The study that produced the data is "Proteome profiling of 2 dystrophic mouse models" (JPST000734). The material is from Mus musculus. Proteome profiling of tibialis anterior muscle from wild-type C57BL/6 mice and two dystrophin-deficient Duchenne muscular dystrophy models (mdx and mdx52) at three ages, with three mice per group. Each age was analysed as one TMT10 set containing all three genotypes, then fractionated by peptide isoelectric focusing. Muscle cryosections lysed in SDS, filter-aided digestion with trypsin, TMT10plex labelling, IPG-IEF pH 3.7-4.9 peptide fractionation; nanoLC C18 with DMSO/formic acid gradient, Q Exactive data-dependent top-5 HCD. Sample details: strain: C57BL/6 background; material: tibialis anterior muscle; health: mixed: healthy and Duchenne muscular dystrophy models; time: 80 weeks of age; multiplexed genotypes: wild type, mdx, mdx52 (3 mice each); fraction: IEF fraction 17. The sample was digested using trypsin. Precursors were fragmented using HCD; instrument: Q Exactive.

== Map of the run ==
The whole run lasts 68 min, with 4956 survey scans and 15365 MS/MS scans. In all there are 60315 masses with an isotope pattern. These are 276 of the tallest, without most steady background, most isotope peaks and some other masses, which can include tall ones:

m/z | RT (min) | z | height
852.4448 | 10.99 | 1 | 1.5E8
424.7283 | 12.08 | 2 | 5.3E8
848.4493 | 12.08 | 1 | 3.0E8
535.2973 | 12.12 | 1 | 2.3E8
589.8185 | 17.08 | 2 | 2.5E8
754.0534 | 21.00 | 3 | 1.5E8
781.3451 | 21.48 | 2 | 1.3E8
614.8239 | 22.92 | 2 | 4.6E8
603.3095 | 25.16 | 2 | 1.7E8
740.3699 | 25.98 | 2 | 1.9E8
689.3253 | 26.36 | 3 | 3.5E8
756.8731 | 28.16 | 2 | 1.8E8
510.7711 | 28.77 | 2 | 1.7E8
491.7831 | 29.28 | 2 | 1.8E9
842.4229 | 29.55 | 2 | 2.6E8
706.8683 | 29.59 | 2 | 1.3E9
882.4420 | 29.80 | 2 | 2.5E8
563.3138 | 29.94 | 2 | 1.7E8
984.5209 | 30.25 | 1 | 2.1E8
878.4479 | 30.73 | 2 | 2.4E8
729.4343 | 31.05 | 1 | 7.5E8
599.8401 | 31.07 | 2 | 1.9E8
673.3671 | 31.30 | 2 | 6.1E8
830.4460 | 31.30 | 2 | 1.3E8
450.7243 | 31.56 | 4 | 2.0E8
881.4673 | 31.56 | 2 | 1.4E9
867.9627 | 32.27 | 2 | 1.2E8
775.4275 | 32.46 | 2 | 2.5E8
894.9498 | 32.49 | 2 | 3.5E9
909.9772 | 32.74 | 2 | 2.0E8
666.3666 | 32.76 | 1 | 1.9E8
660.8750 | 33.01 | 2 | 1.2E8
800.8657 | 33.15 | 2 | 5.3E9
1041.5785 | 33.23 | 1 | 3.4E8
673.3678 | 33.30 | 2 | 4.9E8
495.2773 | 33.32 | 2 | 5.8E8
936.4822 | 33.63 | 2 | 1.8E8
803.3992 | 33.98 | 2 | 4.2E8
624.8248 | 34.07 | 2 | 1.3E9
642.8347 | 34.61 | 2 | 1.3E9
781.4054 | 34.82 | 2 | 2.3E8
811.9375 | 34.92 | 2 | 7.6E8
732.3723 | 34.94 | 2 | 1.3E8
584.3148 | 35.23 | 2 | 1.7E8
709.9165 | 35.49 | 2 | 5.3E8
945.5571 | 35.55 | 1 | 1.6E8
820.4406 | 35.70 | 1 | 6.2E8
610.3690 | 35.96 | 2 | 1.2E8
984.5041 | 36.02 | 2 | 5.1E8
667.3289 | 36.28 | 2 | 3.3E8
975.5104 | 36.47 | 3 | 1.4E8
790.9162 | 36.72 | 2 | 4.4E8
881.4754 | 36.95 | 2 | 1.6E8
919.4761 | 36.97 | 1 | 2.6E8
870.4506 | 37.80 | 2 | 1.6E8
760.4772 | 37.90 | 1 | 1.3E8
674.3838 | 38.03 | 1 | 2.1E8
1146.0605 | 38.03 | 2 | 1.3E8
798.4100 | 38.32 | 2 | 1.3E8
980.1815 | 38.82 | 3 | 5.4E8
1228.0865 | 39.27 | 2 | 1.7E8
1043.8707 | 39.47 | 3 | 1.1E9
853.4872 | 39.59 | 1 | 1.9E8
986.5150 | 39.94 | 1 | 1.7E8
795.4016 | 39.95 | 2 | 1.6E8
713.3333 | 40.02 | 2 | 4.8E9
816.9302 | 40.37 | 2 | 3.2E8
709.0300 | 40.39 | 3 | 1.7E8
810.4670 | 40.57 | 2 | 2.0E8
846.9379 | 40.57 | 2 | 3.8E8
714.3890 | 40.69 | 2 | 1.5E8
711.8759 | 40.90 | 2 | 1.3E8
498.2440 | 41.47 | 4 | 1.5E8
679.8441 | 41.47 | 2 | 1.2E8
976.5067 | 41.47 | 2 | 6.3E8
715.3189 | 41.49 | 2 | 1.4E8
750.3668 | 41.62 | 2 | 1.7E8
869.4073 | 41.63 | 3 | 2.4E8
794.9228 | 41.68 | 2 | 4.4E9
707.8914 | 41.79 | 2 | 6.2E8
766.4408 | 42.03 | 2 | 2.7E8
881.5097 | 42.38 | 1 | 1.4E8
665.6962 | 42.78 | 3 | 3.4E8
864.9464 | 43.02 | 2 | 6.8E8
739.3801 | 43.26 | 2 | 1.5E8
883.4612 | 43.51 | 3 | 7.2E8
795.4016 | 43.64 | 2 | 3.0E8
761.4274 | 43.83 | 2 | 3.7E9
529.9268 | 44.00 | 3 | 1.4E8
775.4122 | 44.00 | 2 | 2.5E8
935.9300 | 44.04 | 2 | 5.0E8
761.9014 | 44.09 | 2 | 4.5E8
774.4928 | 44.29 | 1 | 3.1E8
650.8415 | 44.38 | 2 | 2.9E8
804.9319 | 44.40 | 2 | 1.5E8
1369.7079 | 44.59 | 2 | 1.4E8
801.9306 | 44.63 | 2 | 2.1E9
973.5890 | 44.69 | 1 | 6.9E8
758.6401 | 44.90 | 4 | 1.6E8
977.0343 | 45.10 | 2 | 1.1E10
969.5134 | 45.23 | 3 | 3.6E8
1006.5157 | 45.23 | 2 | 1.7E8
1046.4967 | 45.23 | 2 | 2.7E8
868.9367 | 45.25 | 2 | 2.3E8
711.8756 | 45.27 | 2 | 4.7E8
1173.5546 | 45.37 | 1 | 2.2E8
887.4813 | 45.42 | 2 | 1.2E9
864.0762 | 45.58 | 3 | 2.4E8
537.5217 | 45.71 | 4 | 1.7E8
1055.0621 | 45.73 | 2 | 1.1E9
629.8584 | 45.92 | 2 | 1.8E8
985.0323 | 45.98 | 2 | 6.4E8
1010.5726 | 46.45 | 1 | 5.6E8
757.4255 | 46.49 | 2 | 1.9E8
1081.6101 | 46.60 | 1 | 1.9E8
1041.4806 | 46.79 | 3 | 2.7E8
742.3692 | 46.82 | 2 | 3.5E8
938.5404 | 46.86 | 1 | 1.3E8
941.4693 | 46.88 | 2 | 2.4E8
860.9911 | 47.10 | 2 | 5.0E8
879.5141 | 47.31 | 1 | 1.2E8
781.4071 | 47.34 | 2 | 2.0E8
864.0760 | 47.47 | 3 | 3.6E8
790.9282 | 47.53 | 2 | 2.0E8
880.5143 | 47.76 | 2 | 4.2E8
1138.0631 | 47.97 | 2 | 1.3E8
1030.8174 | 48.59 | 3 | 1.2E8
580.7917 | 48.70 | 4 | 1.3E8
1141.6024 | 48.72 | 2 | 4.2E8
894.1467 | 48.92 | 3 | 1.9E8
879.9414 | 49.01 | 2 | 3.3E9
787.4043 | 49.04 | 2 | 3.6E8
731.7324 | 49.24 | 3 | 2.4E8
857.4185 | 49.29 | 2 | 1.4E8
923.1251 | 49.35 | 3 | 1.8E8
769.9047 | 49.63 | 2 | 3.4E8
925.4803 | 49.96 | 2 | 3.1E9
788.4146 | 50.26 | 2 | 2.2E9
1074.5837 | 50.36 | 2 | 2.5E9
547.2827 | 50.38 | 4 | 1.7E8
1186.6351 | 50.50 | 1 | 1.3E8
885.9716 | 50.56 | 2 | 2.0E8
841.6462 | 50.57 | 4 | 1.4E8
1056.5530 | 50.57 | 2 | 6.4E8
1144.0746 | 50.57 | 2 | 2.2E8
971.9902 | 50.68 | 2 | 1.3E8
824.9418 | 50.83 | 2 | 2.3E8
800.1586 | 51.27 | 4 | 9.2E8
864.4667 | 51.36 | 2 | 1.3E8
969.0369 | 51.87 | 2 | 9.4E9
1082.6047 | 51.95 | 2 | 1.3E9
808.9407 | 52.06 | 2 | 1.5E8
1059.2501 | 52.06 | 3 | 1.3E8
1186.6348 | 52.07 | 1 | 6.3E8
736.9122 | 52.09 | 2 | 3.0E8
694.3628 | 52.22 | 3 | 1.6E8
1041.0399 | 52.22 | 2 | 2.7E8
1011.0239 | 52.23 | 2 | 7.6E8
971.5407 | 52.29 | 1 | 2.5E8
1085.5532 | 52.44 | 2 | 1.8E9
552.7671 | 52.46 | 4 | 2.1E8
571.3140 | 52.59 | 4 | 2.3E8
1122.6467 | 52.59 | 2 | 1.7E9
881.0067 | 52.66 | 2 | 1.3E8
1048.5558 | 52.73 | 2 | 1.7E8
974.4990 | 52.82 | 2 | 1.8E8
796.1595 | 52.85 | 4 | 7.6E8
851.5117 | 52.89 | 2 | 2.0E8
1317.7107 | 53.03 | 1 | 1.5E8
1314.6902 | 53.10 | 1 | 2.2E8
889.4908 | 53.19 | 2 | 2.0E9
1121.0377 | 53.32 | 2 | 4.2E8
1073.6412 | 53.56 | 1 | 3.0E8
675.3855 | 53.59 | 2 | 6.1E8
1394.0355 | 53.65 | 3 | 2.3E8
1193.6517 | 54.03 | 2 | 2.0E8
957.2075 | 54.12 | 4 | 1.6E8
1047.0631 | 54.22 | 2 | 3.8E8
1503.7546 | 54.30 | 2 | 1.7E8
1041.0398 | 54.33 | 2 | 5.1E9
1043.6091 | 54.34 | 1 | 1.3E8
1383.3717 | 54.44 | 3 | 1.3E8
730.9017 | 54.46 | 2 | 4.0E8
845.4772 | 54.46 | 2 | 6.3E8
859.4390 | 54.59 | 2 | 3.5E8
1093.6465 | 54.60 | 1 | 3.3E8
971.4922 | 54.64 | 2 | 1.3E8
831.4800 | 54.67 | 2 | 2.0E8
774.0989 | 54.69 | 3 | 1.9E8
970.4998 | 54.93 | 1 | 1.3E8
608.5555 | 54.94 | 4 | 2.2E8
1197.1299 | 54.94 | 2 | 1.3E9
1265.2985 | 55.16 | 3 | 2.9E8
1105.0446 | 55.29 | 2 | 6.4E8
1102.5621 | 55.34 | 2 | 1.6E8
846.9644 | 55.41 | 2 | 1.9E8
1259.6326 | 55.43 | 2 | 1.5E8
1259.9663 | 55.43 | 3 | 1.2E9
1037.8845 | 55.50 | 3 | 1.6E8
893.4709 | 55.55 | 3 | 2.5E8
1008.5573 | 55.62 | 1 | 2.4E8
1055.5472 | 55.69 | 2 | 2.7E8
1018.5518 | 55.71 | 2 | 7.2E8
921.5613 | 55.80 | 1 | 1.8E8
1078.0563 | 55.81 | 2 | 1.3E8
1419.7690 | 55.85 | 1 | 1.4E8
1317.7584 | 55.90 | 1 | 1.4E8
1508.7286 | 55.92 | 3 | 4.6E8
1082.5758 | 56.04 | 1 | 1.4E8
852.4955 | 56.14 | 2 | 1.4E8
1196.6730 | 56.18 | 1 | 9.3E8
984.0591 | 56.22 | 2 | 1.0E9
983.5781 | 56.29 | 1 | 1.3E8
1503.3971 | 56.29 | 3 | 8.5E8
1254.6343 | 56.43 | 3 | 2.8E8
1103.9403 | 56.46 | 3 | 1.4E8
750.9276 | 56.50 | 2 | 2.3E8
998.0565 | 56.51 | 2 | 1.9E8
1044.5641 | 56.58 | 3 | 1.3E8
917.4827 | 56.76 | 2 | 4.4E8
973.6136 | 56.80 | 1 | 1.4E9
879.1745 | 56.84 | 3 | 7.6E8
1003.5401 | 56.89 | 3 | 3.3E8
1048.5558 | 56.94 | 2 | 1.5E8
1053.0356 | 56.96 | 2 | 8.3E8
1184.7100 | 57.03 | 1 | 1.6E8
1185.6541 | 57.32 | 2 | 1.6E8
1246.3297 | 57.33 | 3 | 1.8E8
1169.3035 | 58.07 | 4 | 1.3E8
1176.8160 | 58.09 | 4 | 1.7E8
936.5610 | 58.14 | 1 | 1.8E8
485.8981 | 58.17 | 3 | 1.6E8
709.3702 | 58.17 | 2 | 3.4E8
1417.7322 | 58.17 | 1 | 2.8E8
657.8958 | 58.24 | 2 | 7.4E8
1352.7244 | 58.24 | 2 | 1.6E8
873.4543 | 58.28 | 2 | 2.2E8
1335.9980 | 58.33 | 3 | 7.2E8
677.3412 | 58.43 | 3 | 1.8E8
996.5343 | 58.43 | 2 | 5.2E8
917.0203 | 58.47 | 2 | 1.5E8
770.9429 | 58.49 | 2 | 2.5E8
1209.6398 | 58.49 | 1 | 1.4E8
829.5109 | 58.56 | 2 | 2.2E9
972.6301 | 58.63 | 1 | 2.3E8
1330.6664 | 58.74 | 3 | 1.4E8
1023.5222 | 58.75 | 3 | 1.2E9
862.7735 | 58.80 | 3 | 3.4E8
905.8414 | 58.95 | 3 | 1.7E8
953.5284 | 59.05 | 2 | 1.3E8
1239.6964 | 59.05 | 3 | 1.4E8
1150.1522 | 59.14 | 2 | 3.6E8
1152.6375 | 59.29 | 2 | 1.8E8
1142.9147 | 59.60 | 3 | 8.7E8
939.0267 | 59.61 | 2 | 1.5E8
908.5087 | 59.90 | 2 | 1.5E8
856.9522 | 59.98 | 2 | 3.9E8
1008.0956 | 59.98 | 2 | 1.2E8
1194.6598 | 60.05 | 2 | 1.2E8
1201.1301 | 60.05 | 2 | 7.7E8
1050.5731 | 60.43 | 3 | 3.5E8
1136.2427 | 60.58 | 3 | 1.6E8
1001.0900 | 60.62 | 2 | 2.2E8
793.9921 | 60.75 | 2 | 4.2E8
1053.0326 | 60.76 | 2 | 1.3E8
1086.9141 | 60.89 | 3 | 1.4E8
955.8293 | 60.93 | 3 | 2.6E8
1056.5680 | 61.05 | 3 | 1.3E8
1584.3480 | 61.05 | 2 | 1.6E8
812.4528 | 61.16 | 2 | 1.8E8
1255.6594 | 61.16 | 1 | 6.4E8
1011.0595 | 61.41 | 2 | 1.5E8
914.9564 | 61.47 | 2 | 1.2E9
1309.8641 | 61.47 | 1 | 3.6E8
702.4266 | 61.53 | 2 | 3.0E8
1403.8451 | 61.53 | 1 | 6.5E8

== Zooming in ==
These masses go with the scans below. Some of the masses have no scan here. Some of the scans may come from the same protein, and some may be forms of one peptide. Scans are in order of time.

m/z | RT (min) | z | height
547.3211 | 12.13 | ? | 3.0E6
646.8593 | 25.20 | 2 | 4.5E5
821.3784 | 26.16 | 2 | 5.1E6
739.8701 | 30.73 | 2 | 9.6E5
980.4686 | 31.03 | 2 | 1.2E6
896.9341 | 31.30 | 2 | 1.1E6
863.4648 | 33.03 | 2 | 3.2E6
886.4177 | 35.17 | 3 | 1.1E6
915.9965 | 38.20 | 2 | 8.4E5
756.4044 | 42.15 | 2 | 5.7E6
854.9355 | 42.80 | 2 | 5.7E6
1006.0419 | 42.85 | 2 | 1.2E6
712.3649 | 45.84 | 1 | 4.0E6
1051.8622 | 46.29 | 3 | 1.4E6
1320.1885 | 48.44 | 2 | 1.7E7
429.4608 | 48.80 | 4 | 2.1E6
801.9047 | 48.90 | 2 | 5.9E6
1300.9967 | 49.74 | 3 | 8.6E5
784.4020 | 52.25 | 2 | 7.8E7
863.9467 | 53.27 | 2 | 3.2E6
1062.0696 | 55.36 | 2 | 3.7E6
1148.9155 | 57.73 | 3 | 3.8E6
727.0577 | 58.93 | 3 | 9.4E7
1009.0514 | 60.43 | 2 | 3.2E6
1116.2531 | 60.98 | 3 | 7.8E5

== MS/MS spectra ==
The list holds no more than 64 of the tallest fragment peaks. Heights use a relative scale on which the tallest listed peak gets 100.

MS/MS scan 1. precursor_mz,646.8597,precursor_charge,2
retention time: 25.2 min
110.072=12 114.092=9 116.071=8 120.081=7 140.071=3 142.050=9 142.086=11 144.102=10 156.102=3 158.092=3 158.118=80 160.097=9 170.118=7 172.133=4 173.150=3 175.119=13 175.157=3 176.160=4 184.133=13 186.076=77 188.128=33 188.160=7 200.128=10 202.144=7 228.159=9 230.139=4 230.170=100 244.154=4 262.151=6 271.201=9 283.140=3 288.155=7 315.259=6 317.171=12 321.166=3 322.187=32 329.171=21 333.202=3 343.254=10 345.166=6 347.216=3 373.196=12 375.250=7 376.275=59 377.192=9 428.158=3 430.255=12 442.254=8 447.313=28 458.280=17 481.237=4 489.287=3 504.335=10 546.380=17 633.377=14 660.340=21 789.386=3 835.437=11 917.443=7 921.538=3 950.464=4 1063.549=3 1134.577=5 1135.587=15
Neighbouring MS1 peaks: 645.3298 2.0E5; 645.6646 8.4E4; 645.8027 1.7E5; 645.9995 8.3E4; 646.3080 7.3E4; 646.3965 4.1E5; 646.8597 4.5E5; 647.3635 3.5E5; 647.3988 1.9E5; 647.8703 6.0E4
Leading candidate: [+229.1629]-LDSDEQK[+229.1629] [fairly high]
Marked peaks:
intact tag	230.170
y(1)	376.275
b(4)	660.340
b(2)	458.280
y(3)	633.377
y(5)	835.437
y(2)	504.335
b(1)	343.254
b(6)	917.443
a(1)	315.259
y(6)	950.464
b(5)	789.386

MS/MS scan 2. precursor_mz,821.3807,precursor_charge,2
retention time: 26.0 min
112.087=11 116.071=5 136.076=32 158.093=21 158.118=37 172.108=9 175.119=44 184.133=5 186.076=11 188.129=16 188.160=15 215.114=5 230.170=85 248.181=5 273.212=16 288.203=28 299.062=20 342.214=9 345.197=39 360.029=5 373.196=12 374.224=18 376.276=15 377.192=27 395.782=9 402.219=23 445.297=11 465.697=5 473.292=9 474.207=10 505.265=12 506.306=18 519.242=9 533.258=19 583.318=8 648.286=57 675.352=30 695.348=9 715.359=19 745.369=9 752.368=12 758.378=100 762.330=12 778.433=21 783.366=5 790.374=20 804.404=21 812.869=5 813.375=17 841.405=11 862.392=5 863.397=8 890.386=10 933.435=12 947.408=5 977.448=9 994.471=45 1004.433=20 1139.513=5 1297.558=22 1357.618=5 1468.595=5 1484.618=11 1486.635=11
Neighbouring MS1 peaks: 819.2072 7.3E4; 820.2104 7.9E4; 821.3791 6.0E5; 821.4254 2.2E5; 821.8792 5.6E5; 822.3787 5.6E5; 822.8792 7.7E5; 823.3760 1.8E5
Leading candidate: [+229.1629]-DGMDNQGGYGSVGR [high]
Marked peaks:
intact tag	230.170
b(4)	648.286
y(10)	994.471
y(1)	175.119
b(1)	345.197
Imm-Y	136.076
b(2)	402.219
y(13)	1297.558
y(1)-NH3	158.093
b(8)	1004.433
b(3)	533.258
a(2)	374.224
b(5)	762.330
y(8)	752.368
a(3)	505.265
Imm-R-NH3	112.087
b(6)	890.386
y(7)	695.348
y(10)-NH3	977.448
y(9)-NH3	863.397
parent-NH3++	812.869
b(7)	947.408
y(2)-NH3	215.114
a(6)	862.392

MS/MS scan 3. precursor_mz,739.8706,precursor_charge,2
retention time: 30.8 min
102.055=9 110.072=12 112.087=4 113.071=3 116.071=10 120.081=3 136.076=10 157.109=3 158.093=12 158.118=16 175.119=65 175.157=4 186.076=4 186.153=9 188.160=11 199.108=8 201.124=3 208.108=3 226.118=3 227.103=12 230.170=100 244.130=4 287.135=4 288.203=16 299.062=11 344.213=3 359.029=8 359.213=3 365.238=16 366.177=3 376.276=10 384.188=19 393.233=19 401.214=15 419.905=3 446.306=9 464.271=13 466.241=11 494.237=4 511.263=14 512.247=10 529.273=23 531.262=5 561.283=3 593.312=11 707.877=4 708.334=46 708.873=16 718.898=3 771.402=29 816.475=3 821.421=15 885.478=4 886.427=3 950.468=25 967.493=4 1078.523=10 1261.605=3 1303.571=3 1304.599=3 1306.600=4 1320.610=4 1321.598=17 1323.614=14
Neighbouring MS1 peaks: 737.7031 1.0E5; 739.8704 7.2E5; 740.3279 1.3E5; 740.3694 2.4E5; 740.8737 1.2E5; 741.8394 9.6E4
Leading candidate: [+229.1629]-YAEDLEQPER [high]
Marked peaks:
intact tag	230.170
y(1)	175.119
b(4)	708.334
y(6)	771.402
b(6)	950.468
y(4)	529.273
b(1)	393.233
y(3)-NH3	384.188
a(1)	365.238
b(5)	821.421
y(3)	401.214
y(4)-H2O	511.263
b(2)	464.271
int. PE	227.103
y(1)-NH3	158.093
b(3)	593.312
Imm-Y	136.076
y(4)-NH3	512.247
b(7)	1078.523
Imm-E	102.055
int. PE-CO	199.108
Imm-R-NH3	112.087
y(2)-NH3	287.135
y(1)-H2O	157.109
int. QP	226.118
y(7)	886.427

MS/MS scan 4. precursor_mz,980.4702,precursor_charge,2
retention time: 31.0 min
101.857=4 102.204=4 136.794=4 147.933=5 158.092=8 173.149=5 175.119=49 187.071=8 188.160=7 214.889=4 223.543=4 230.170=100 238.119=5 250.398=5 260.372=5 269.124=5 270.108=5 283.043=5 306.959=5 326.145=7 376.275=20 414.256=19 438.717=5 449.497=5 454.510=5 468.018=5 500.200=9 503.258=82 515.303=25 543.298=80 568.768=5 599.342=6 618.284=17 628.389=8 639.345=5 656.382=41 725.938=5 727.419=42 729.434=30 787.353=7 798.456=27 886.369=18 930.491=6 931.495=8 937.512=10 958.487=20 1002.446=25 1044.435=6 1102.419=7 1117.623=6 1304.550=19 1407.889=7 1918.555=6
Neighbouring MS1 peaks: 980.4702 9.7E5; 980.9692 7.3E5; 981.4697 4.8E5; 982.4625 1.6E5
Leading candidate: [+229.1629]-PSEIAAC[+57.0215]PASEDAAGER [high]
Marked peaks:
intact tag	230.170
y(5)	503.258
b(3)	543.298
y(1)	175.119
b(5)	727.419
b(4)	656.382
b(6)	798.456
a(3)	515.303
y(10)	1002.446
b(7)	958.487
b(2)	414.256
y(13)	1304.550
y(6)	618.284
int. PASED	500.200
y(1)-NH3	158.092
int. DA	187.071
a(4)	628.389
a(7)	930.491

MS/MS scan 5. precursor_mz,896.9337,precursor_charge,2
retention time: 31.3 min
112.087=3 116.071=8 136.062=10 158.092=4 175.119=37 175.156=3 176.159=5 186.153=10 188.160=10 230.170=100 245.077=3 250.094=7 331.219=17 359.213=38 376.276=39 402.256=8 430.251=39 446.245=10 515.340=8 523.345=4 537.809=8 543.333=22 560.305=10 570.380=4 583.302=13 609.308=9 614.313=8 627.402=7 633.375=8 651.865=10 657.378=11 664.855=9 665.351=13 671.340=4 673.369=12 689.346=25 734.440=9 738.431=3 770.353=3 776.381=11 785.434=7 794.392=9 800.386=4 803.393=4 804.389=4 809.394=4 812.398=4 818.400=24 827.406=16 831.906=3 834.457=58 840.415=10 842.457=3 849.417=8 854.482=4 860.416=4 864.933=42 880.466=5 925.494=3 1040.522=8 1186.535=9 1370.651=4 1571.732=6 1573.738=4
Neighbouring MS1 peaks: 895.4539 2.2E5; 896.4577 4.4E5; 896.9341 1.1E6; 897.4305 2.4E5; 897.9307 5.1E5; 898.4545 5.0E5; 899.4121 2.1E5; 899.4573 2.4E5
Leading candidate: [+229.1629]-EAINQGM[+15.9949]DEE[+14.0157]LER [low]; else [+229.1629]-EAINQGM[+15.9949]DEELE[+14.0157]R [low]
Same sequence; the site is what is uncertain.
Marked peaks for the first candidate:
intact tag	230.170
parent-CH4SO++	864.933
b(2)	430.251
b(1)	359.213
y(1)	175.119
y(5)	689.346
b(3)	543.333
a(1)	331.219
b(4)	657.378
y(4)	560.305
y(10)-CH4SO	1186.535
b(8)-CH4SO	1040.522
a(2)	402.256
a(3)	515.340
b(5)	785.434
y(1)-NH3	158.092
y(12)-CH4SO	1370.651
y(5)-H2O	671.340
b(6)	842.457
b(7)-CH4SO	925.494
Imm-R-NH3	112.087

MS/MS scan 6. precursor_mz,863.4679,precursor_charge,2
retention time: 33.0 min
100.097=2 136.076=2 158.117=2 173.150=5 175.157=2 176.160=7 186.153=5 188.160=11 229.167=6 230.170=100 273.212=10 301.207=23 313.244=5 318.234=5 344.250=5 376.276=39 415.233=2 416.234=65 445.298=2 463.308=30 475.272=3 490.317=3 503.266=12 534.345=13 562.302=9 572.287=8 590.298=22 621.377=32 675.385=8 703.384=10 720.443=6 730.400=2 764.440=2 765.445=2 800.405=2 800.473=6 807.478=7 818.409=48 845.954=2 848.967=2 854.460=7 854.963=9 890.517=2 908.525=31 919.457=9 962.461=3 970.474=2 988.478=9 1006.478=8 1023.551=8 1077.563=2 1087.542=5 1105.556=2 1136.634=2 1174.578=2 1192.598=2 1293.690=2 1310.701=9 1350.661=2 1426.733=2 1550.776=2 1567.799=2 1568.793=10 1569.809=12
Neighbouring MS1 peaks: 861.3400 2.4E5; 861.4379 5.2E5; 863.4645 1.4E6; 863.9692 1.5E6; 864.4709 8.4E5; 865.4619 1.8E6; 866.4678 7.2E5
Leading candidate: [+229.1629]-ADSSLDTSVSASK[+229.1629] [high]
Marked peaks:
intact tag	230.170
b(2)	416.234
b(6)	818.409
y(1)	376.276
y(4)	621.377
y(7)	908.525
y(2)	463.308
b(1)	301.207
b(4)	590.298
y(3)	534.345
b(3)	503.266
b(5)	703.384
a(1)	273.212
parent-H2O++ 13C	854.963
b(8)-H2O	988.478
y(11)	1310.701
b(7)	919.457
a(4)	562.302
a(5)	675.385
y(8)	1023.551
b(4)-H2O	572.287
parent-H2O++	854.460
y(6)	807.478
y(5)	720.443
b(9)-H2O	1087.542
a(3)	475.272
b(10)-H2O	1174.578
a(9)	1077.563
b(9)	1105.556
y(7)-H2O	890.517
b(10)	1192.598
y(9)	1136.634
b(12)	1350.661
b(6)-H2O	800.405
y(2)-H2O	445.298

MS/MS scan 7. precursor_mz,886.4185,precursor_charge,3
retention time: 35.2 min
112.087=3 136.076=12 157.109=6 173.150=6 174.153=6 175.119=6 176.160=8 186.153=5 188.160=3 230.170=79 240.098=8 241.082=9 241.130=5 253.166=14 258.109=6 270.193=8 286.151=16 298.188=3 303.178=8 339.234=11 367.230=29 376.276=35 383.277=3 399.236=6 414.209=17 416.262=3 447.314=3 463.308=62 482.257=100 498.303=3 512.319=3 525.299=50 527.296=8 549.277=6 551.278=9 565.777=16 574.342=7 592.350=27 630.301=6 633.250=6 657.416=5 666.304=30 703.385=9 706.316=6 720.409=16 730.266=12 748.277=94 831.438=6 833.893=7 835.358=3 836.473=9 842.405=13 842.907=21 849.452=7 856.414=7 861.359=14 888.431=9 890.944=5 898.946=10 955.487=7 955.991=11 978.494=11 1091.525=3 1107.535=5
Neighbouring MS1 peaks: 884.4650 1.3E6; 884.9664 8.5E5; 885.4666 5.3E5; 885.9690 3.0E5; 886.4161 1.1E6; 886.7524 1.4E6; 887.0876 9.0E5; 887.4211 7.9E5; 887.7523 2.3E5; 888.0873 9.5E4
Leading candidate: [+229.1629]-HDC[+47.9847]DLLREQYEEEQESK[+229.1629] [fairly high]
Marked peaks:
b(2)	482.257
b(4)	748.277
intact tag	230.170
y(2)	463.308
y(1)	376.276
b(1)	367.230
y(3)	592.350
y(11)++ 13C	842.907
int. REQ	414.209
b(7)++	565.777
y(4)	720.409
int. RE	286.151
b(5)	861.359
y(11)++	842.405
Imm-Y	136.076
b(4)-H2O	730.266
y(6)	978.494
a(1)	339.234
y(13)++ 13C	955.991
y(12)++	898.946
y(4)-NH3	703.385
int. LREQ	527.296
int. EQ-H2O	240.098
int. LR	270.193
y(5)	849.452
y(11)-NH3++	833.893
y(3)-H2O	574.342
y(13)++	955.487
b(3)	633.250
y(5)-H2O	831.438
int. LRE	399.236
b(8)++	630.301
int. EQ	258.109
y(7)	1107.535
Imm-R-NH3	112.087
int. LLRE	512.319
int. LLR	383.277
int. DLLR	498.303

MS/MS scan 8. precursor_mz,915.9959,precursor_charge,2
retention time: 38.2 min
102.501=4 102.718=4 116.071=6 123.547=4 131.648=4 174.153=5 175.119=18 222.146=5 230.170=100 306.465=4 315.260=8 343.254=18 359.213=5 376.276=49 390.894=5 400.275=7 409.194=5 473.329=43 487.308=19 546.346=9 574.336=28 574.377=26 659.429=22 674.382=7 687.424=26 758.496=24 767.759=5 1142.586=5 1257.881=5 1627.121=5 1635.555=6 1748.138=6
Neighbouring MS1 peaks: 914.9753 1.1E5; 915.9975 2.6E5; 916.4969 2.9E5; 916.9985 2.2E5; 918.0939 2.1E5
Leading candidate: [+229.1629]-LGSSLPQDDDTPK[+229.1629] [high]
Marked peaks:
intact tag	230.170
y(1)	376.276
y(2)	473.329
b(4)	574.336
y(3)	574.377
b(5)	687.424
a(5)	659.429
b(3)	487.308
b(1)	343.254
a(4)	546.346
a(1)	315.260
b(2)	400.275
b(9)	1142.586

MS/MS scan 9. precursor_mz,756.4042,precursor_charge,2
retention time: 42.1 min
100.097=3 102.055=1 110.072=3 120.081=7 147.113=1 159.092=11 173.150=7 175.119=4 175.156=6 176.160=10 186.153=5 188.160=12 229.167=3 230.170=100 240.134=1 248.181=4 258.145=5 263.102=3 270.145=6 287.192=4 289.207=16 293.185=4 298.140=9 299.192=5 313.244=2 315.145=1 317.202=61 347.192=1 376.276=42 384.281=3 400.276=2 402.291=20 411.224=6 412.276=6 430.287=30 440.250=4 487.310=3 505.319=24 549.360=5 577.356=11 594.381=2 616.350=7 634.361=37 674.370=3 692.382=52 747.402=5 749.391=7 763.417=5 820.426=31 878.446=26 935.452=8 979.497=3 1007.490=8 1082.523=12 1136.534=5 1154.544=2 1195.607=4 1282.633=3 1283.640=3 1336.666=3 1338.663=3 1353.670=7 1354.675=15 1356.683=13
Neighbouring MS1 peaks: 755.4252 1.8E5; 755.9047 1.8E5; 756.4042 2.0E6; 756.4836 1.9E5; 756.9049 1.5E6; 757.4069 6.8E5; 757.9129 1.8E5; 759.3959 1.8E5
Leading candidate: [+229.1629]-SIFDADEEK[+229.1629] [high]
Marked peaks:
intact tag	230.170
b(1)	317.202
b(4)	692.382
y(1)	376.276
y(3)	634.361
y(5)	820.426
b(2)	430.287
b(6)	878.446
y(2)	505.319
a(2)	402.291
a(1)	289.207
y(7)	1082.523
b(3)	577.356
b(7)	1007.490
y(6)	935.452
y(3)-H2O	616.350
y(4)	749.391
Imm-F	120.081
b(2)-H2O	412.276
b(5)	763.417
a(3)	549.360
b(8)	1136.534
parent-H2O++	747.402
y(8)	1195.607
y(2)-H2O	487.310
int. FD	263.102
a(7)	979.497
b(4)-H2O	674.370
Imm-E	102.055

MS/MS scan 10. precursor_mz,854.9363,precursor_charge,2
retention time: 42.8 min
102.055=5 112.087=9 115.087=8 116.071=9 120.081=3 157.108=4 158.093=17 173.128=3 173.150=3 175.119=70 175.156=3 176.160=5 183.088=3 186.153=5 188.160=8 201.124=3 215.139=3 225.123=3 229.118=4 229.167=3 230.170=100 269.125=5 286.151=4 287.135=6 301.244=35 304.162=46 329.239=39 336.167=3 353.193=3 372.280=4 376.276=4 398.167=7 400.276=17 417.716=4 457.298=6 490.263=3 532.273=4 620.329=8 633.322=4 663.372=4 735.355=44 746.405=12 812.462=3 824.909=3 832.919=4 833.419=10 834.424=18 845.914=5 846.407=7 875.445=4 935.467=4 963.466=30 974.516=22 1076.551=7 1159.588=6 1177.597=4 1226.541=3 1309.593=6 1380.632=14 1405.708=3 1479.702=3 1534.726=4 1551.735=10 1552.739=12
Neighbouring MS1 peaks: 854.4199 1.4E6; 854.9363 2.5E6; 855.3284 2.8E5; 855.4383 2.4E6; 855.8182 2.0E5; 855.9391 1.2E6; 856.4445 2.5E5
Leading candidate: [+229.1629]-VAGM[+31.9898]DVELTVEER [fairly high]
Marked peaks:
intact tag	230.170
y(1)	175.119
y(2)	304.162
b(5)	735.355
b(1)	329.239
a(1)	301.244
b(7)	963.466
y(8)	974.516
b(6)	834.424
b(2)	400.276
y(1)-NH3	158.093
y(12)	1380.632
y(6)	746.405
Imm-R-NH3	112.087
b(4)	620.329
b(8)	1076.551
y(2)-NH3	287.135
b(3)	457.298
b(9)-H2O	1159.588
y(11)	1309.593
Imm-E	102.055
y(5)	633.322
a(7)	935.467
y(1)-H2O	157.108
y(4)	532.273
b(9)	1177.597
y(2)-H2O	286.151
y(7)	875.445
a(2)	372.280
int. VE	229.118
int. TV	201.124
b(11)	1405.708
int. TV-CO	173.128
int. LT	215.139

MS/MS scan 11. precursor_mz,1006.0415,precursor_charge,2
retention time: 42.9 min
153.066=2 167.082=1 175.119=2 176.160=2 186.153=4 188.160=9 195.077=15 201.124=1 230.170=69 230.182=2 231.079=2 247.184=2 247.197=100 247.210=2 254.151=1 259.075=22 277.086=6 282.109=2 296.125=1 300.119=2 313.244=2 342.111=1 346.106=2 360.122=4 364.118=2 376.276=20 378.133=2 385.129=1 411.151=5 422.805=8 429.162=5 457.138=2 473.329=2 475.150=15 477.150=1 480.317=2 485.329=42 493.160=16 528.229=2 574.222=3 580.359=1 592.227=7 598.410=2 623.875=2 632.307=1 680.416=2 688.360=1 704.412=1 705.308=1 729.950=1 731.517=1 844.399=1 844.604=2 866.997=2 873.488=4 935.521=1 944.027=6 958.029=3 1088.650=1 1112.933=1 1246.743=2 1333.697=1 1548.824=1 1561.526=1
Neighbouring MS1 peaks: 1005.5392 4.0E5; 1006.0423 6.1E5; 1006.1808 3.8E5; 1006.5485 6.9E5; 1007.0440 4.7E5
Leading candidate: unknown

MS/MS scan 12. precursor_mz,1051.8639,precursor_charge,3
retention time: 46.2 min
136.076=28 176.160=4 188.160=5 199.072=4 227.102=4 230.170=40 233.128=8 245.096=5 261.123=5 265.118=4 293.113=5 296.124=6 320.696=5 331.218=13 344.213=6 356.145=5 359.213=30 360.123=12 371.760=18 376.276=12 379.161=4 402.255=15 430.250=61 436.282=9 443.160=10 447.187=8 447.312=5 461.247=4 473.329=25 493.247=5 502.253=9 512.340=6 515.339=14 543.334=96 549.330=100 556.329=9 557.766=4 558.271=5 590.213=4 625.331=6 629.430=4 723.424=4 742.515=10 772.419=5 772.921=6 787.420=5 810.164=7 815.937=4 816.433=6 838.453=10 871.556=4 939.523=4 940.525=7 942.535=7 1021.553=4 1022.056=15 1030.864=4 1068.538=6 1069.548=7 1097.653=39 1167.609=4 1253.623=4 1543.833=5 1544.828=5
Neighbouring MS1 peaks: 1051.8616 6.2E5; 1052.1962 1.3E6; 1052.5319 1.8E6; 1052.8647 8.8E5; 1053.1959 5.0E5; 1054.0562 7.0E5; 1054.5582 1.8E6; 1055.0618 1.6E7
Leading candidate: [+229.1629]-EALPM[+15.9949]DTEVYESPYADPEEIRPK[+229.1629] [high]
Marked peaks:
y(7)++	549.330
b(3)	543.334
b(2)	430.250
intact tag	230.170
y(7)	1097.653
b(1)	359.213
Imm-Y	136.076
y(2)	473.329
y(4)++	371.760
a(2)	402.255
a(3)	515.339
a(1)	331.218
int. PM[+15.9949]D	360.123
y(1)	376.276
b(6)-CH4SO	838.453
y(4)	742.515
y(5)++	436.282
int. PYAD	447.187
int. PY-CO	233.128
b(8)-CH4SO 13C	1069.548
y(12)++ 13C	816.433
y(11)++ 13C	772.921
int. PEEIR	625.331
b(8)-CH4SO	1068.538
y(11) 13C	1544.828
int. PY	261.123
int. PM[+15.9949]	245.096
y(11)++	772.419
int. PEE	356.145
b(5)	787.420
y(11)	1543.833
int. YE	293.113
y(5)	871.556
b(5)-CH4SO	723.424
int. YE-CO	265.118
b(9)-CH4SO	1167.609
int. PM[+15.9949]DTE	590.213
y(12)++	815.937
y(3)	629.430
int. PE	227.102

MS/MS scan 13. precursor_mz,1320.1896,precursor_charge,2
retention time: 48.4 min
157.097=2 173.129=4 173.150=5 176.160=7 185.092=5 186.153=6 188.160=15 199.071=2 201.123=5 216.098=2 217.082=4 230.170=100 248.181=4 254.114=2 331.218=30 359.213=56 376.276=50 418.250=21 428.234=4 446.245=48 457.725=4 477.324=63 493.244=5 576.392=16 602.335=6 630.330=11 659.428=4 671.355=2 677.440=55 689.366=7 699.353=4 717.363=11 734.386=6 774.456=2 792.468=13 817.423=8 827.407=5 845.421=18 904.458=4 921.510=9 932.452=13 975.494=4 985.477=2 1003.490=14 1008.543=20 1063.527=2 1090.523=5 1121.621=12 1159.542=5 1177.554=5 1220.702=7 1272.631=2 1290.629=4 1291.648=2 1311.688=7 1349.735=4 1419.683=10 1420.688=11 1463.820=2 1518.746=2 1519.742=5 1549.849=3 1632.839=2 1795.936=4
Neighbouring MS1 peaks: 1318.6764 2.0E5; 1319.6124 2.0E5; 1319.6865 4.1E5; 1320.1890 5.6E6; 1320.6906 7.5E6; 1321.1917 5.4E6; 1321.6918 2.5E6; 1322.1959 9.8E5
Leading candidate: [+229.1629]-ESPSSQSASSLEVLSEDTVTK[+229.1629] [high]
Marked peaks:
intact tag	230.170
y(2)	477.324
b(1)	359.213
y(4)	677.440
y(1)	376.276
b(2)	446.245
a(1)	331.218
a(2)	418.250
y(7)	1008.543
b(6)	845.421
y(3)	576.392
b(8)	1003.490
y(5)	792.468
b(7)	932.452
y(8)	1121.621
b(4)	630.330
b(12) 13C	1420.688
b(5)	717.363
b(12)	1419.683
y(6)	921.510
a(6)	817.423
y(9)	1220.702
a(5)	689.366
a(4)	602.335
b(10)-H2O	1159.542
int. SL	201.123
b(6)-H2O	827.407
b(9)	1090.523
b(10)	1177.554
int. SP	185.092
b(11)	1290.629
y(4)-H2O	659.428
a(7)	904.458
a(8)	975.494
b(2)-H2O	428.234
int. SL-CO	173.129
y(10)	1349.735
b(5)-H2O	699.353
int. SE	217.082
y(12)	1549.849
b(13)	1518.746
b(8)-H2O	985.477
int. SP-CO	157.097
b(11)-H2O	1272.631
y(5)-H2O	774.456
int. SQ	216.098
int. SE-H2O	199.071

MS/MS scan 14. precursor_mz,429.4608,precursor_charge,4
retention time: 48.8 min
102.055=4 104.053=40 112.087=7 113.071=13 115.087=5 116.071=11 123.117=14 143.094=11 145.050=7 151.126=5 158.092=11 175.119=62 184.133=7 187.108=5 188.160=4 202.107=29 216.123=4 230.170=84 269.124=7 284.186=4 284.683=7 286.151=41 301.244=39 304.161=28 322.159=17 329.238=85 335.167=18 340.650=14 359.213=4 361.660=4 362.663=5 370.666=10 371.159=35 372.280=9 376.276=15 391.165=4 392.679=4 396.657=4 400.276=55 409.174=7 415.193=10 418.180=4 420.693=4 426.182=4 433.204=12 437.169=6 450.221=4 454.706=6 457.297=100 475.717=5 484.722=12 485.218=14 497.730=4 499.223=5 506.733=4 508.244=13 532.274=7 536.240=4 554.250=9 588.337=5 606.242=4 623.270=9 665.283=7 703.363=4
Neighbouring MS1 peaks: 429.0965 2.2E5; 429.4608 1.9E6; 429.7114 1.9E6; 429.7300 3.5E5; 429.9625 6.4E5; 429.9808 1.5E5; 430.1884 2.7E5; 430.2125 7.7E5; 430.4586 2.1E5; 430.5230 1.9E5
Relative to scan 10, this peptide measures about 5.96 Da heavier. The peaks in common include that scan's b(1), b(2), b(3), y(1), y(2) and y(4).
Leading candidate: [+229.1629]-VAGMDVELTVEER with a calcium ion in place of two protons (+37.947 Da); the site is not settled [fairly high]
Marked peaks:
b(3)	457.297
b(1)	329.238
intact tag	230.170
y(1)	175.119
b(2)	400.276
y(2)-H2O	286.151
Imm-M	104.053
a(1)	301.244
y(2)	304.161
y(3)	433.204
y(1)-NH3	158.092
y(3)-H2O	415.193
a(2)	372.280
y(4)	532.274
Imm-R-NH3	112.087
b(4)	588.337
y(8)-H2O++	497.730
Imm-E	102.055
b(5)	703.363
y(8)++	506.733

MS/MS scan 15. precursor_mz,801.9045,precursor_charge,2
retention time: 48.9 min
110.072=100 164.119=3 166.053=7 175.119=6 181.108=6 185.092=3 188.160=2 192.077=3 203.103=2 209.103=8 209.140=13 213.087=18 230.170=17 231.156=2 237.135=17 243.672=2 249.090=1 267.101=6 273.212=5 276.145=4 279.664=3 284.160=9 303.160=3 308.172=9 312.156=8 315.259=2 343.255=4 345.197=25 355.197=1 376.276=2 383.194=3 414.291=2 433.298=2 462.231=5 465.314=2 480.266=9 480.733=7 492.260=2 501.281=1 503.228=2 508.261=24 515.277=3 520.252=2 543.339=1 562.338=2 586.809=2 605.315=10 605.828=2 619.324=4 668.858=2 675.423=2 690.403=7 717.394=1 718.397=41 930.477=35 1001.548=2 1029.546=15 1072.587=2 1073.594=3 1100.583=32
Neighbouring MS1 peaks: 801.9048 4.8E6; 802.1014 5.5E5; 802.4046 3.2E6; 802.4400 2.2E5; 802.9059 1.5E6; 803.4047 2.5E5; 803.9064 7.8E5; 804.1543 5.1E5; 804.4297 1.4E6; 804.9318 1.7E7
Leading candidate: [+229.1629]-DYPLPDVAHVTM[+15.9949] [high]
Marked peaks:
Imm-H	110.072
b(4)	718.397
b(6)	930.477
b(8)	1100.583
b(1)	345.197
b(2)	508.261
int. PD	213.087
int. HV	237.135
intact tag	230.170
b(7)	1029.546
int. HV-CO	209.140
b(3)	605.315
a(2)	480.266
int. VAH	308.172
int. AH	209.103
int. PDV	312.156
a(4)	690.403
y(1)	166.053
y(2)	267.101
int. AH-CO	181.108
b(9)++	619.324
int. PD-CO	185.092
int. PDVA	383.194
a(8)	1072.587
y(4)	503.228
int. PDVAH	520.252
a(7)	1001.548
b(10)++	668.858
y(2)-CH4SO	203.103
y(2)-H2O	249.090

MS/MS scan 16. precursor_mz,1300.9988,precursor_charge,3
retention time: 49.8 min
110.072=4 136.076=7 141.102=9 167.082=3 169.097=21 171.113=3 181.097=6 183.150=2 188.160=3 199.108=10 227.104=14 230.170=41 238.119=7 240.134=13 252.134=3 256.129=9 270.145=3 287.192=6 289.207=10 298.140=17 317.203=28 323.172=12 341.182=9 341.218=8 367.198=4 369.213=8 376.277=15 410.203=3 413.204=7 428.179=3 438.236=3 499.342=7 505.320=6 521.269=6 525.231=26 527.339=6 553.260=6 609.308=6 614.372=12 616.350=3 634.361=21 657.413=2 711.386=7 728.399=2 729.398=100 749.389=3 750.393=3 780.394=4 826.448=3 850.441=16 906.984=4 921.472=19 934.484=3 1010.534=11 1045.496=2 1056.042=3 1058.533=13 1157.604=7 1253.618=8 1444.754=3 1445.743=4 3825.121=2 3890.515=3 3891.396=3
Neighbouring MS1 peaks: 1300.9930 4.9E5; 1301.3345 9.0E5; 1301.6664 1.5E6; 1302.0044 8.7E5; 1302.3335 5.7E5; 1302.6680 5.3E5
Leading candidate: [+229.1629]-SPLSDPPSQDPTPAATPEAPSAISTVVHATDEEK[+229.1629] [high]
Marked peaks:
b(5)	729.398
intact tag	230.170
b(1)	317.203
int. PPSQD	525.231
y(3)	634.361
int. PA	169.097
y(6)	921.472
int. PEA	298.140
y(5)	850.441
y(1)	376.277
int. PE	227.104
y(7)	1058.533
int. PAA	240.134
b(4)	614.372
b(8)	1010.534
a(1)	289.207
int. PT	199.108
int. APS	256.129
int. PA-CO	141.102
int. TPAA	341.182
b(10)	1253.618
int. PSAI	369.213
int. APS-H2O	238.119
y(8)	1157.604
int. PLSD	413.204
b(5)-H2O	711.386
a(3)	499.342
y(2)	505.320
int. PT-H2O	181.097
b(3)	527.339
int. PEAPSA	553.260
Imm-H	110.072
y(15)++	906.984
int. PTPA	367.198
int. TPA	270.145
int. PSQD	428.179
b(6)	826.448
int. TPA-H2O	252.134
int. PPSQ	410.203
y(3)-H2O	616.350
int. PT-CO	171.113
int. PTPAA	438.236
y(4)	749.389
y(11)	1444.754

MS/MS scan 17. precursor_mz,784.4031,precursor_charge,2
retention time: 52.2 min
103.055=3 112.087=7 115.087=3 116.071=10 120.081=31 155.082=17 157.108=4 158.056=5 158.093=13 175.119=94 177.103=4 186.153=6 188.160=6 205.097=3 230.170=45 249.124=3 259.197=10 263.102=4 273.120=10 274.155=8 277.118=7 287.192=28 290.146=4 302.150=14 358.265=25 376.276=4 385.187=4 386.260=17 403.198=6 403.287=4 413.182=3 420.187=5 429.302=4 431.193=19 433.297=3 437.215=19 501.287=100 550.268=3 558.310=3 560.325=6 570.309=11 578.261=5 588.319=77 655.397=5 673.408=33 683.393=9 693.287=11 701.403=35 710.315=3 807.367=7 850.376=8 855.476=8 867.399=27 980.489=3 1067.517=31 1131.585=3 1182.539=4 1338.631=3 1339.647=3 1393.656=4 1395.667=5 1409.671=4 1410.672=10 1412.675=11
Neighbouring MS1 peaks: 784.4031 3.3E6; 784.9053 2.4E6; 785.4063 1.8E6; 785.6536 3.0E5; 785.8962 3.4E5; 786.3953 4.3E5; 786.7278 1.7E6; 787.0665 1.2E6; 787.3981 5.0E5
Leading candidate: [+229.1629]-GVDSIPGFEFDR [high]
Marked peaks:
b(3)	501.287
y(1)	175.119
b(4)	588.319
intact tag	230.170
b(5)	701.403
a(5)	673.408
y(9)	1067.517
Imm-F	120.081
b(1)	287.192
y(7)	867.399
a(2)	358.265
y(3)	437.215
int. PGFE	431.193
int. PG	155.082
b(2)	386.260
int. PGF	302.150
y(1)-NH3	158.093
b(4)-H2O	570.309
int. PGFEFD	693.287
a(1)	259.197
y(2)-NH3	273.120
b(5)-H2O	683.393
b(7)	855.476
y(7)-NH3	850.376
int. FE	277.118
Imm-R-NH3	112.087
a(4)	560.325
y(3)-NH3	420.187
int. PGFEF	578.261
int. GF-CO	177.103
int. FD	263.102
y(10)	1182.539
y(1)-H2O	157.108
y(2)	290.146
y(8)	980.489
b(9)	1131.585
int. GF	205.097
int. FE-CO	249.124

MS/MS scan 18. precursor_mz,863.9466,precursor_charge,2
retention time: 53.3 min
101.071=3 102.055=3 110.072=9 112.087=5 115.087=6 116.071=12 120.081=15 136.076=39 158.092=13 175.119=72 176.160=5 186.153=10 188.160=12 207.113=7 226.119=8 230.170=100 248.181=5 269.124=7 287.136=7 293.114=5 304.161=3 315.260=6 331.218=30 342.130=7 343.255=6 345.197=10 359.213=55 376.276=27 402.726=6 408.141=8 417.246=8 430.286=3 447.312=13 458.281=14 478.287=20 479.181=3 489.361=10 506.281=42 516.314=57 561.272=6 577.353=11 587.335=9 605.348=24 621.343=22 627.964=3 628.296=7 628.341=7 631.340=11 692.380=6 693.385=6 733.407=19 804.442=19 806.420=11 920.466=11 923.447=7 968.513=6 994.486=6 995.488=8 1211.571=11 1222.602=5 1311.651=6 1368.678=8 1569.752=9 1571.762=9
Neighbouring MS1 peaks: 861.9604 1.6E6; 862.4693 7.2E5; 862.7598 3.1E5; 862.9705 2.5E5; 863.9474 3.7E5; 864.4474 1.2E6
Leading candidate: [+229.1629]-EFVQAYEDVLER [high]
Marked peaks:
intact tag	230.170
y(1)	175.119
y(4)	516.314
b(1)	359.213
b(2)	506.281
Imm-Y	136.076
a(1)	331.218
b(3)	605.348
a(2)	478.287
b(4)	733.407
b(5)	804.442
Imm-F	120.081
y(1)-NH3	158.092
a(3)	577.353
b(8)	1211.571
y(5)	631.340
b(3)-H2O	587.335
y(11)	1368.678
y(3)	417.246
int. YED	408.141
y(7)	923.447
y(2)-NH3	287.136
y(8)	994.486
int. YE	293.114
Imm-R-NH3	112.087
Imm-Q	101.071
y(2)	304.161
int. AYED	479.181
Imm-E	102.055

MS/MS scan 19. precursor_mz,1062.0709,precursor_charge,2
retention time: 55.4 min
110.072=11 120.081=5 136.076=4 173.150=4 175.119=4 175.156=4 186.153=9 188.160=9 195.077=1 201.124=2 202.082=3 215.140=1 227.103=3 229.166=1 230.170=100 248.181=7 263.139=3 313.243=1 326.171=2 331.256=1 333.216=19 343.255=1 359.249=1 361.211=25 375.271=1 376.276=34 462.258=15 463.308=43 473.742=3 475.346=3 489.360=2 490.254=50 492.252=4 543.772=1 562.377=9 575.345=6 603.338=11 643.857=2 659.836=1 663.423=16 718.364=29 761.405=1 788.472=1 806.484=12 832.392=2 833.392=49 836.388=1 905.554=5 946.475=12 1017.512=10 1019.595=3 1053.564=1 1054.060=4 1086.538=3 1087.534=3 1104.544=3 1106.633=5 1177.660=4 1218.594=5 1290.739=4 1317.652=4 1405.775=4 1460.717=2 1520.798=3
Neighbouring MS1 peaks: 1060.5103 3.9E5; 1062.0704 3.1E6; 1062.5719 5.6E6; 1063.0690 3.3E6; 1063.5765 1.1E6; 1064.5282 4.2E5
Leading candidate: [+229.1629]-MEIDDLASNVE[+14.0157]TVSK[+229.1629] [fairly high]
Marked peaks:
intact tag	230.170
b(2)	490.254
b(5)	833.392
y(2)	463.308
y(1)	376.276
b(4)	718.364
b(1)	361.211
a(1)	333.216
y(4)	663.423
a(2)	462.258
b(6)	946.475
y(5)	806.484
b(3)	603.338
b(7)	1017.512
y(3)	562.377
a(3)	575.345
b(9)	1218.594
y(6)	905.554
y(8)	1106.633
b(10)	1317.652
y(11)	1405.775
y(10)	1290.739
y(9)	1177.660
y(7)	1019.595
b(8)	1104.544
b(8)-H2O 13C	1087.534
y(12)	1520.798
b(8)-H2O	1086.538
int. SN	202.082
int. TV	201.124
b(11)	1460.717
y(5)-H2O	788.472
parent-NH3++	1053.564
y(1)-NH3	359.249

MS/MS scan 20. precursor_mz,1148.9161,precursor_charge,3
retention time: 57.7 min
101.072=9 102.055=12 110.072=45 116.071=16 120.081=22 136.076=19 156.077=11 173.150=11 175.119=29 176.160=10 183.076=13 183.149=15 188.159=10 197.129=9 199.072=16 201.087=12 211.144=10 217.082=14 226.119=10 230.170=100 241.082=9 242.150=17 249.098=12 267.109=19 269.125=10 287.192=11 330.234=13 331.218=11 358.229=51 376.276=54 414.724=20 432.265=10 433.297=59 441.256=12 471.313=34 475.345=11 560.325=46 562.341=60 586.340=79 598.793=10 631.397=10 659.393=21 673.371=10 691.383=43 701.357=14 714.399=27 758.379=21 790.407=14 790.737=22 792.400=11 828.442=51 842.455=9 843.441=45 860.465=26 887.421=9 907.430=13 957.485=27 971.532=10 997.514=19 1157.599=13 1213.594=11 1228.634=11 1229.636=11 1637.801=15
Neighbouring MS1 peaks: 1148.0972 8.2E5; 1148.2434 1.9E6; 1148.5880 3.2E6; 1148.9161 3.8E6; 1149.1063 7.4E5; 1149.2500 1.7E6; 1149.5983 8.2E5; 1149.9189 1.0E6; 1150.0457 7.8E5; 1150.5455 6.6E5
Leading candidate: [+229.1629]-EQEK[+229.1629]C[+57.0215]ELQAALEEAEASLEHEEGK[+229.1629] [low]; else [+229.1629]-EQEK[+229.1629]C[+57.0215]EIQAALEEAEASLEHEEGK[+229.1629] [low]
I/L variants: identical fragment masses.
Marked peaks for the first candidate:
intact tag	230.170
y(3)	562.341
y(2)	433.297
y(1)	376.276
y(5)	828.442
Imm-H	110.072
y(4)	691.383
y(6)	957.485
y(5)++	414.724
y(8)	1157.599
Imm-E	102.055
y(9) 13C	1229.636
a(1)	331.218
y(9)	1228.634
y(4)-H2O	673.371
Imm-Q	101.072

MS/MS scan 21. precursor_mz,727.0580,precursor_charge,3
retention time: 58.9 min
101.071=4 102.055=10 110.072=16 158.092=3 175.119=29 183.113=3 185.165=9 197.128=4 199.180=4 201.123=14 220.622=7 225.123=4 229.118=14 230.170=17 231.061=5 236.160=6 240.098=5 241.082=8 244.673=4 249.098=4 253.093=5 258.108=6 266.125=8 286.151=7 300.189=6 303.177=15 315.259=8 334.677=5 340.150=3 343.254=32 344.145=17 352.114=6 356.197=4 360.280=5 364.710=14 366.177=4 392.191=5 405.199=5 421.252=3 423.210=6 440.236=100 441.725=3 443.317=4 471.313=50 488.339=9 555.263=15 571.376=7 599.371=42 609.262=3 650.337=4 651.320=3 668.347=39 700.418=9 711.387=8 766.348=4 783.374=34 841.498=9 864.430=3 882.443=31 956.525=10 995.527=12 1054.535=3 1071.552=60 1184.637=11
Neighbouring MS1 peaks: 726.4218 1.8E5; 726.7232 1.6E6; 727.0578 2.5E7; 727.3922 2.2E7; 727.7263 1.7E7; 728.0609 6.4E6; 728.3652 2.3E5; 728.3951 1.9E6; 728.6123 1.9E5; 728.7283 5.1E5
Leading candidate: [+229.1629]-LQQELDDLLVDLDHQR [high]
Marked peaks:
y(3)	440.236
b(7)	1071.552
b(2)	471.313
b(3)	599.371
y(5)	668.347
y(6)	783.374
b(1)	343.254
y(7)	882.443
y(1)	175.119
intact tag	230.170
int. LDD	344.145
Imm-H	110.072
y(2)	303.177
y(4)	555.263
int. LD	229.118
int. LD-CO	201.123
y(8)	995.527
b(8)	1184.637
b(6)	956.525
Imm-E	102.055
b(5)	841.498
a(1)	315.259
b(4)-NH3	711.387
int. HQ	266.125
y(3)++	220.622
y(2)-NH3	286.151
a(3)	571.376
int. QE	258.108
y(3)-NH3	423.210
int. DD	231.061
y(6)++	392.191
int. QE-H2O	240.098
y(5)++	334.677
int. DH	253.093
a(2)	443.317
y(6)-NH3	766.348
Imm-Q	101.071
y(5)-H2O	650.337
int. LDH	366.177
y(7)++	441.725
y(5)-NH3	651.320
y(1)-NH3	158.092
y(7)-H2O	864.430

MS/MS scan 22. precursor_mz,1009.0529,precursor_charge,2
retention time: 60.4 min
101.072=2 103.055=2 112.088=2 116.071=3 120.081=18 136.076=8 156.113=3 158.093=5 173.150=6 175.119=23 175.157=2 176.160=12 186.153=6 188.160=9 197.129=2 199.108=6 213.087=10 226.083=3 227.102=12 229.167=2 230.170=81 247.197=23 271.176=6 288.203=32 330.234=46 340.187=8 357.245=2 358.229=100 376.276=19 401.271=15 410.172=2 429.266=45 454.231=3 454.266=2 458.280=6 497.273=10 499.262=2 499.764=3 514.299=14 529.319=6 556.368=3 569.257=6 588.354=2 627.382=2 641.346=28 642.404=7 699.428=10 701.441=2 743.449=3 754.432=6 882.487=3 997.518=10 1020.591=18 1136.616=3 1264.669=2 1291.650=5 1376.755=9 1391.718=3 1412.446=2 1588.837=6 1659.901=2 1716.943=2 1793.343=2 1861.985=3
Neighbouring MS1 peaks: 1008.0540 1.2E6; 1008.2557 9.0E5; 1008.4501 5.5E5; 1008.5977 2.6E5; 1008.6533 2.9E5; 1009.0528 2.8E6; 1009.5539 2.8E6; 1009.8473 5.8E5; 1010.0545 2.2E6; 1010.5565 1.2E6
Leading candidate: [+229.1629]-QAPDLQDFFVLPELR [high]
Marked peaks:
b(1)	358.229
intact tag	230.170
a(1)	330.234
b(2)	429.266
y(2)	288.203
b(4)	641.346
y(1)	175.119
Imm-F	120.081
y(8)	1020.591
a(2)	401.271
y(4)	514.299
int. PE	227.102
b(7)	997.518
int. PD	213.087
y(4)-NH3	497.273
y(11)	1376.755
int. LPE	340.187
b(5)	754.432
y(13)	1588.837
int. PE-CO	199.108
y(2)-NH3	271.176
int. PDLQD	569.257
y(1)-NH3	158.093
b(9)	1291.650
int. PDLQ	454.231
b(6)	882.487
int. DFF	410.172
Imm-R-NH3	112.088
y(5)	627.382
Imm-Q	101.072

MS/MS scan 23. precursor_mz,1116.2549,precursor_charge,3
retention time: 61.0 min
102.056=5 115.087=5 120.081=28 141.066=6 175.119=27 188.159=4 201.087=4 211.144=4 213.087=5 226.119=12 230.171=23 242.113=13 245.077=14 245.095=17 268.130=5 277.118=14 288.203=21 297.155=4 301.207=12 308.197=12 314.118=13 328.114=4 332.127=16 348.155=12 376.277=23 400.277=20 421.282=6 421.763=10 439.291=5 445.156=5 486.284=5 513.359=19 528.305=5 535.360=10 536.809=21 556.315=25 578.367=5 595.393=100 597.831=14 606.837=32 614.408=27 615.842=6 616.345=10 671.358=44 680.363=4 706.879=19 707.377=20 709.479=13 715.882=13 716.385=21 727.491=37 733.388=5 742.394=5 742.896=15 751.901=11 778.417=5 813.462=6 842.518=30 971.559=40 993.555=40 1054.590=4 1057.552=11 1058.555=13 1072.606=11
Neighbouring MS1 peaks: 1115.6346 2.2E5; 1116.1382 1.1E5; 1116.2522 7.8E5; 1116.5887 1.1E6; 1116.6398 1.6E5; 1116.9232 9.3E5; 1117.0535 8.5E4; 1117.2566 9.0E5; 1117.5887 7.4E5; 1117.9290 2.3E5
Leading candidate: [+229.1629]-AVLTIDETGTEAAAATVFEAVPM[+15.9949]SMPPILR [fairly high]
Marked peaks:
y(5)	595.393
b(7)	971.559
y(9)-CH4SO	993.555
b(5)	727.491
b(6)	842.518
Imm-F	120.081
y(1)	175.119
b(4)	614.408
intact tag	230.171
y(2)	288.203
b(2)	400.277
b(3)	513.359
int. PM[+15.9949]	245.095
int. PM[+15.9949]S	332.127
int. DE	245.077
int. FE	277.118
y(9) 13C	1058.555
int. PM[+15.9949]S-H2O	314.118
b(5)-H2O	709.479
int. PPI	308.197
b(1)	301.207
int. FEA	348.155
b(8)	1072.606
y(9)	1057.552
int. PPIL	421.282
y(7)	813.462
Imm-E	102.056
y(5)-NH3	578.367
int. PI	211.144
int. EA	201.087
b(8)-H2O	1054.590

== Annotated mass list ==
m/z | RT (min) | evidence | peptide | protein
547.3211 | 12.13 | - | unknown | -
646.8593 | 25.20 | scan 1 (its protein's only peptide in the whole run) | [+229.1629]-LDSDEQK[+229.1629] | Virma (rests on one peptide)
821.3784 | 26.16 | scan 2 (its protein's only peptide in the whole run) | [+229.1629]-DGMDNQGGYGSVGR | Hnrnph3 (rests on one peptide)
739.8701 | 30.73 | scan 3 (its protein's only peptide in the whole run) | [+229.1629]-YAEDLEQPER | Sash1 (rests on one peptide)
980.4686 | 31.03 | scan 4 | [+229.1629]-PSEIAAC[+57.0215]PASEDAAGER | Tacc2
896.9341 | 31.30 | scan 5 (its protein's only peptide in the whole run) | [+229.1629]-EAINQGM[+15.9949]DEE[+14.0157]LER (site uncertain) | Pdhb (rests on one peptide)
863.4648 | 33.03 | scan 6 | [+229.1629]-ADSSLDTSVSASK[+229.1629] | Naca
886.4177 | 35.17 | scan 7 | [+229.1629]-HDC[+47.9847]DLLREQYEEEQESK[+229.1629] | Myh2
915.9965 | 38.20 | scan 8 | [+229.1629]-LGSSLPQDDDTPK[+229.1629] | Tacc2
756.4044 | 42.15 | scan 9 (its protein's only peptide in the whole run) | [+229.1629]-SIFDADEEK[+229.1629] | Gga2 (rests on one peptide)
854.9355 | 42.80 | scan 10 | [+229.1629]-VAGM[+31.9898]DVELTVEER | Ywhae
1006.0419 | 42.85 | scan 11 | unknown | -
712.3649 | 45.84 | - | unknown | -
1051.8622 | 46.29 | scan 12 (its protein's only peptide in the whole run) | [+229.1629]-EALPM[+15.9949]DTEVYESPYADPEEIRPK[+229.1629] | Syk (rests on one peptide)
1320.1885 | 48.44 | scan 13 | [+229.1629]-ESPSSQSASSLEVLSEDTVTK[+229.1629] | Naca
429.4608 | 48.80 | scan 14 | [+229.1629]-VAGMDVELTVEER with a calcium ion in place of two protons (+37.947 Da); the site is not settled | Ywhae
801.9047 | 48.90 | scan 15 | [+229.1629]-DYPLPDVAHVTM[+15.9949] | Cox4i1
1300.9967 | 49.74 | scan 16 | [+229.1629]-SPLSDPPSQDPTPAATPEAPSAISTVVHATDEEK[+229.1629] | Tacc2
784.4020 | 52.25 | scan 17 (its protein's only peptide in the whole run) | [+229.1629]-GVDSIPGFEFDR | Rnpep (rests on one peptide)
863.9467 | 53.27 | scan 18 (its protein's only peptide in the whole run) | [+229.1629]-EFVQAYEDVLER | Macf1 (rests on one peptide)
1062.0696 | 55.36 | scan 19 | [+229.1629]-MEIDDLASNVE[+14.0157]TVSK[+229.1629] | Myh2
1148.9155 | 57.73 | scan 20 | [+229.1629]-EQEK[+229.1629]C[+57.0215]ELQAALEEAEASLEHEEGK[+229.1629] (I or L uncertain) | Myh2 (or a close relative)
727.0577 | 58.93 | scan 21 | [+229.1629]-LQQELDDLLVDLDHQR | Myh9
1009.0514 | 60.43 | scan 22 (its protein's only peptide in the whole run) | [+229.1629]-QAPDLQDFFVLPELR | Snx21 (rests on one peptide)
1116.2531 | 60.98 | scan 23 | [+229.1629]-AVLTIDETGTEAAAATVFEAVPM[+15.9949]SMPPILR | Serpina1b

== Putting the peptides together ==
- Scans 4, 8 and 16: 3 peptides of Transforming, acidic coiled-coil containing protein 2 (Tacc2, E9Q8T1). These scans cover residues 1294-1310, 2345-2378 and 2462-2474 of its 2879 residues.
- Scans 6 and 13: 2 peptides of Nascent polypeptide-associated complex subunit alpha, muscle-specific form (Naca, P70670). These scans cover residues 518-538 and 697-709 of its 2187 residues.
- Scans 7, 19 and 20: 3 peptides of Myosin-2 (Myh2, G3UW82). These scans cover residues 1233-1247, 1345-1361 and 1541-1564 of its 1942 residues. 1 of the peptides could also come from a close relative.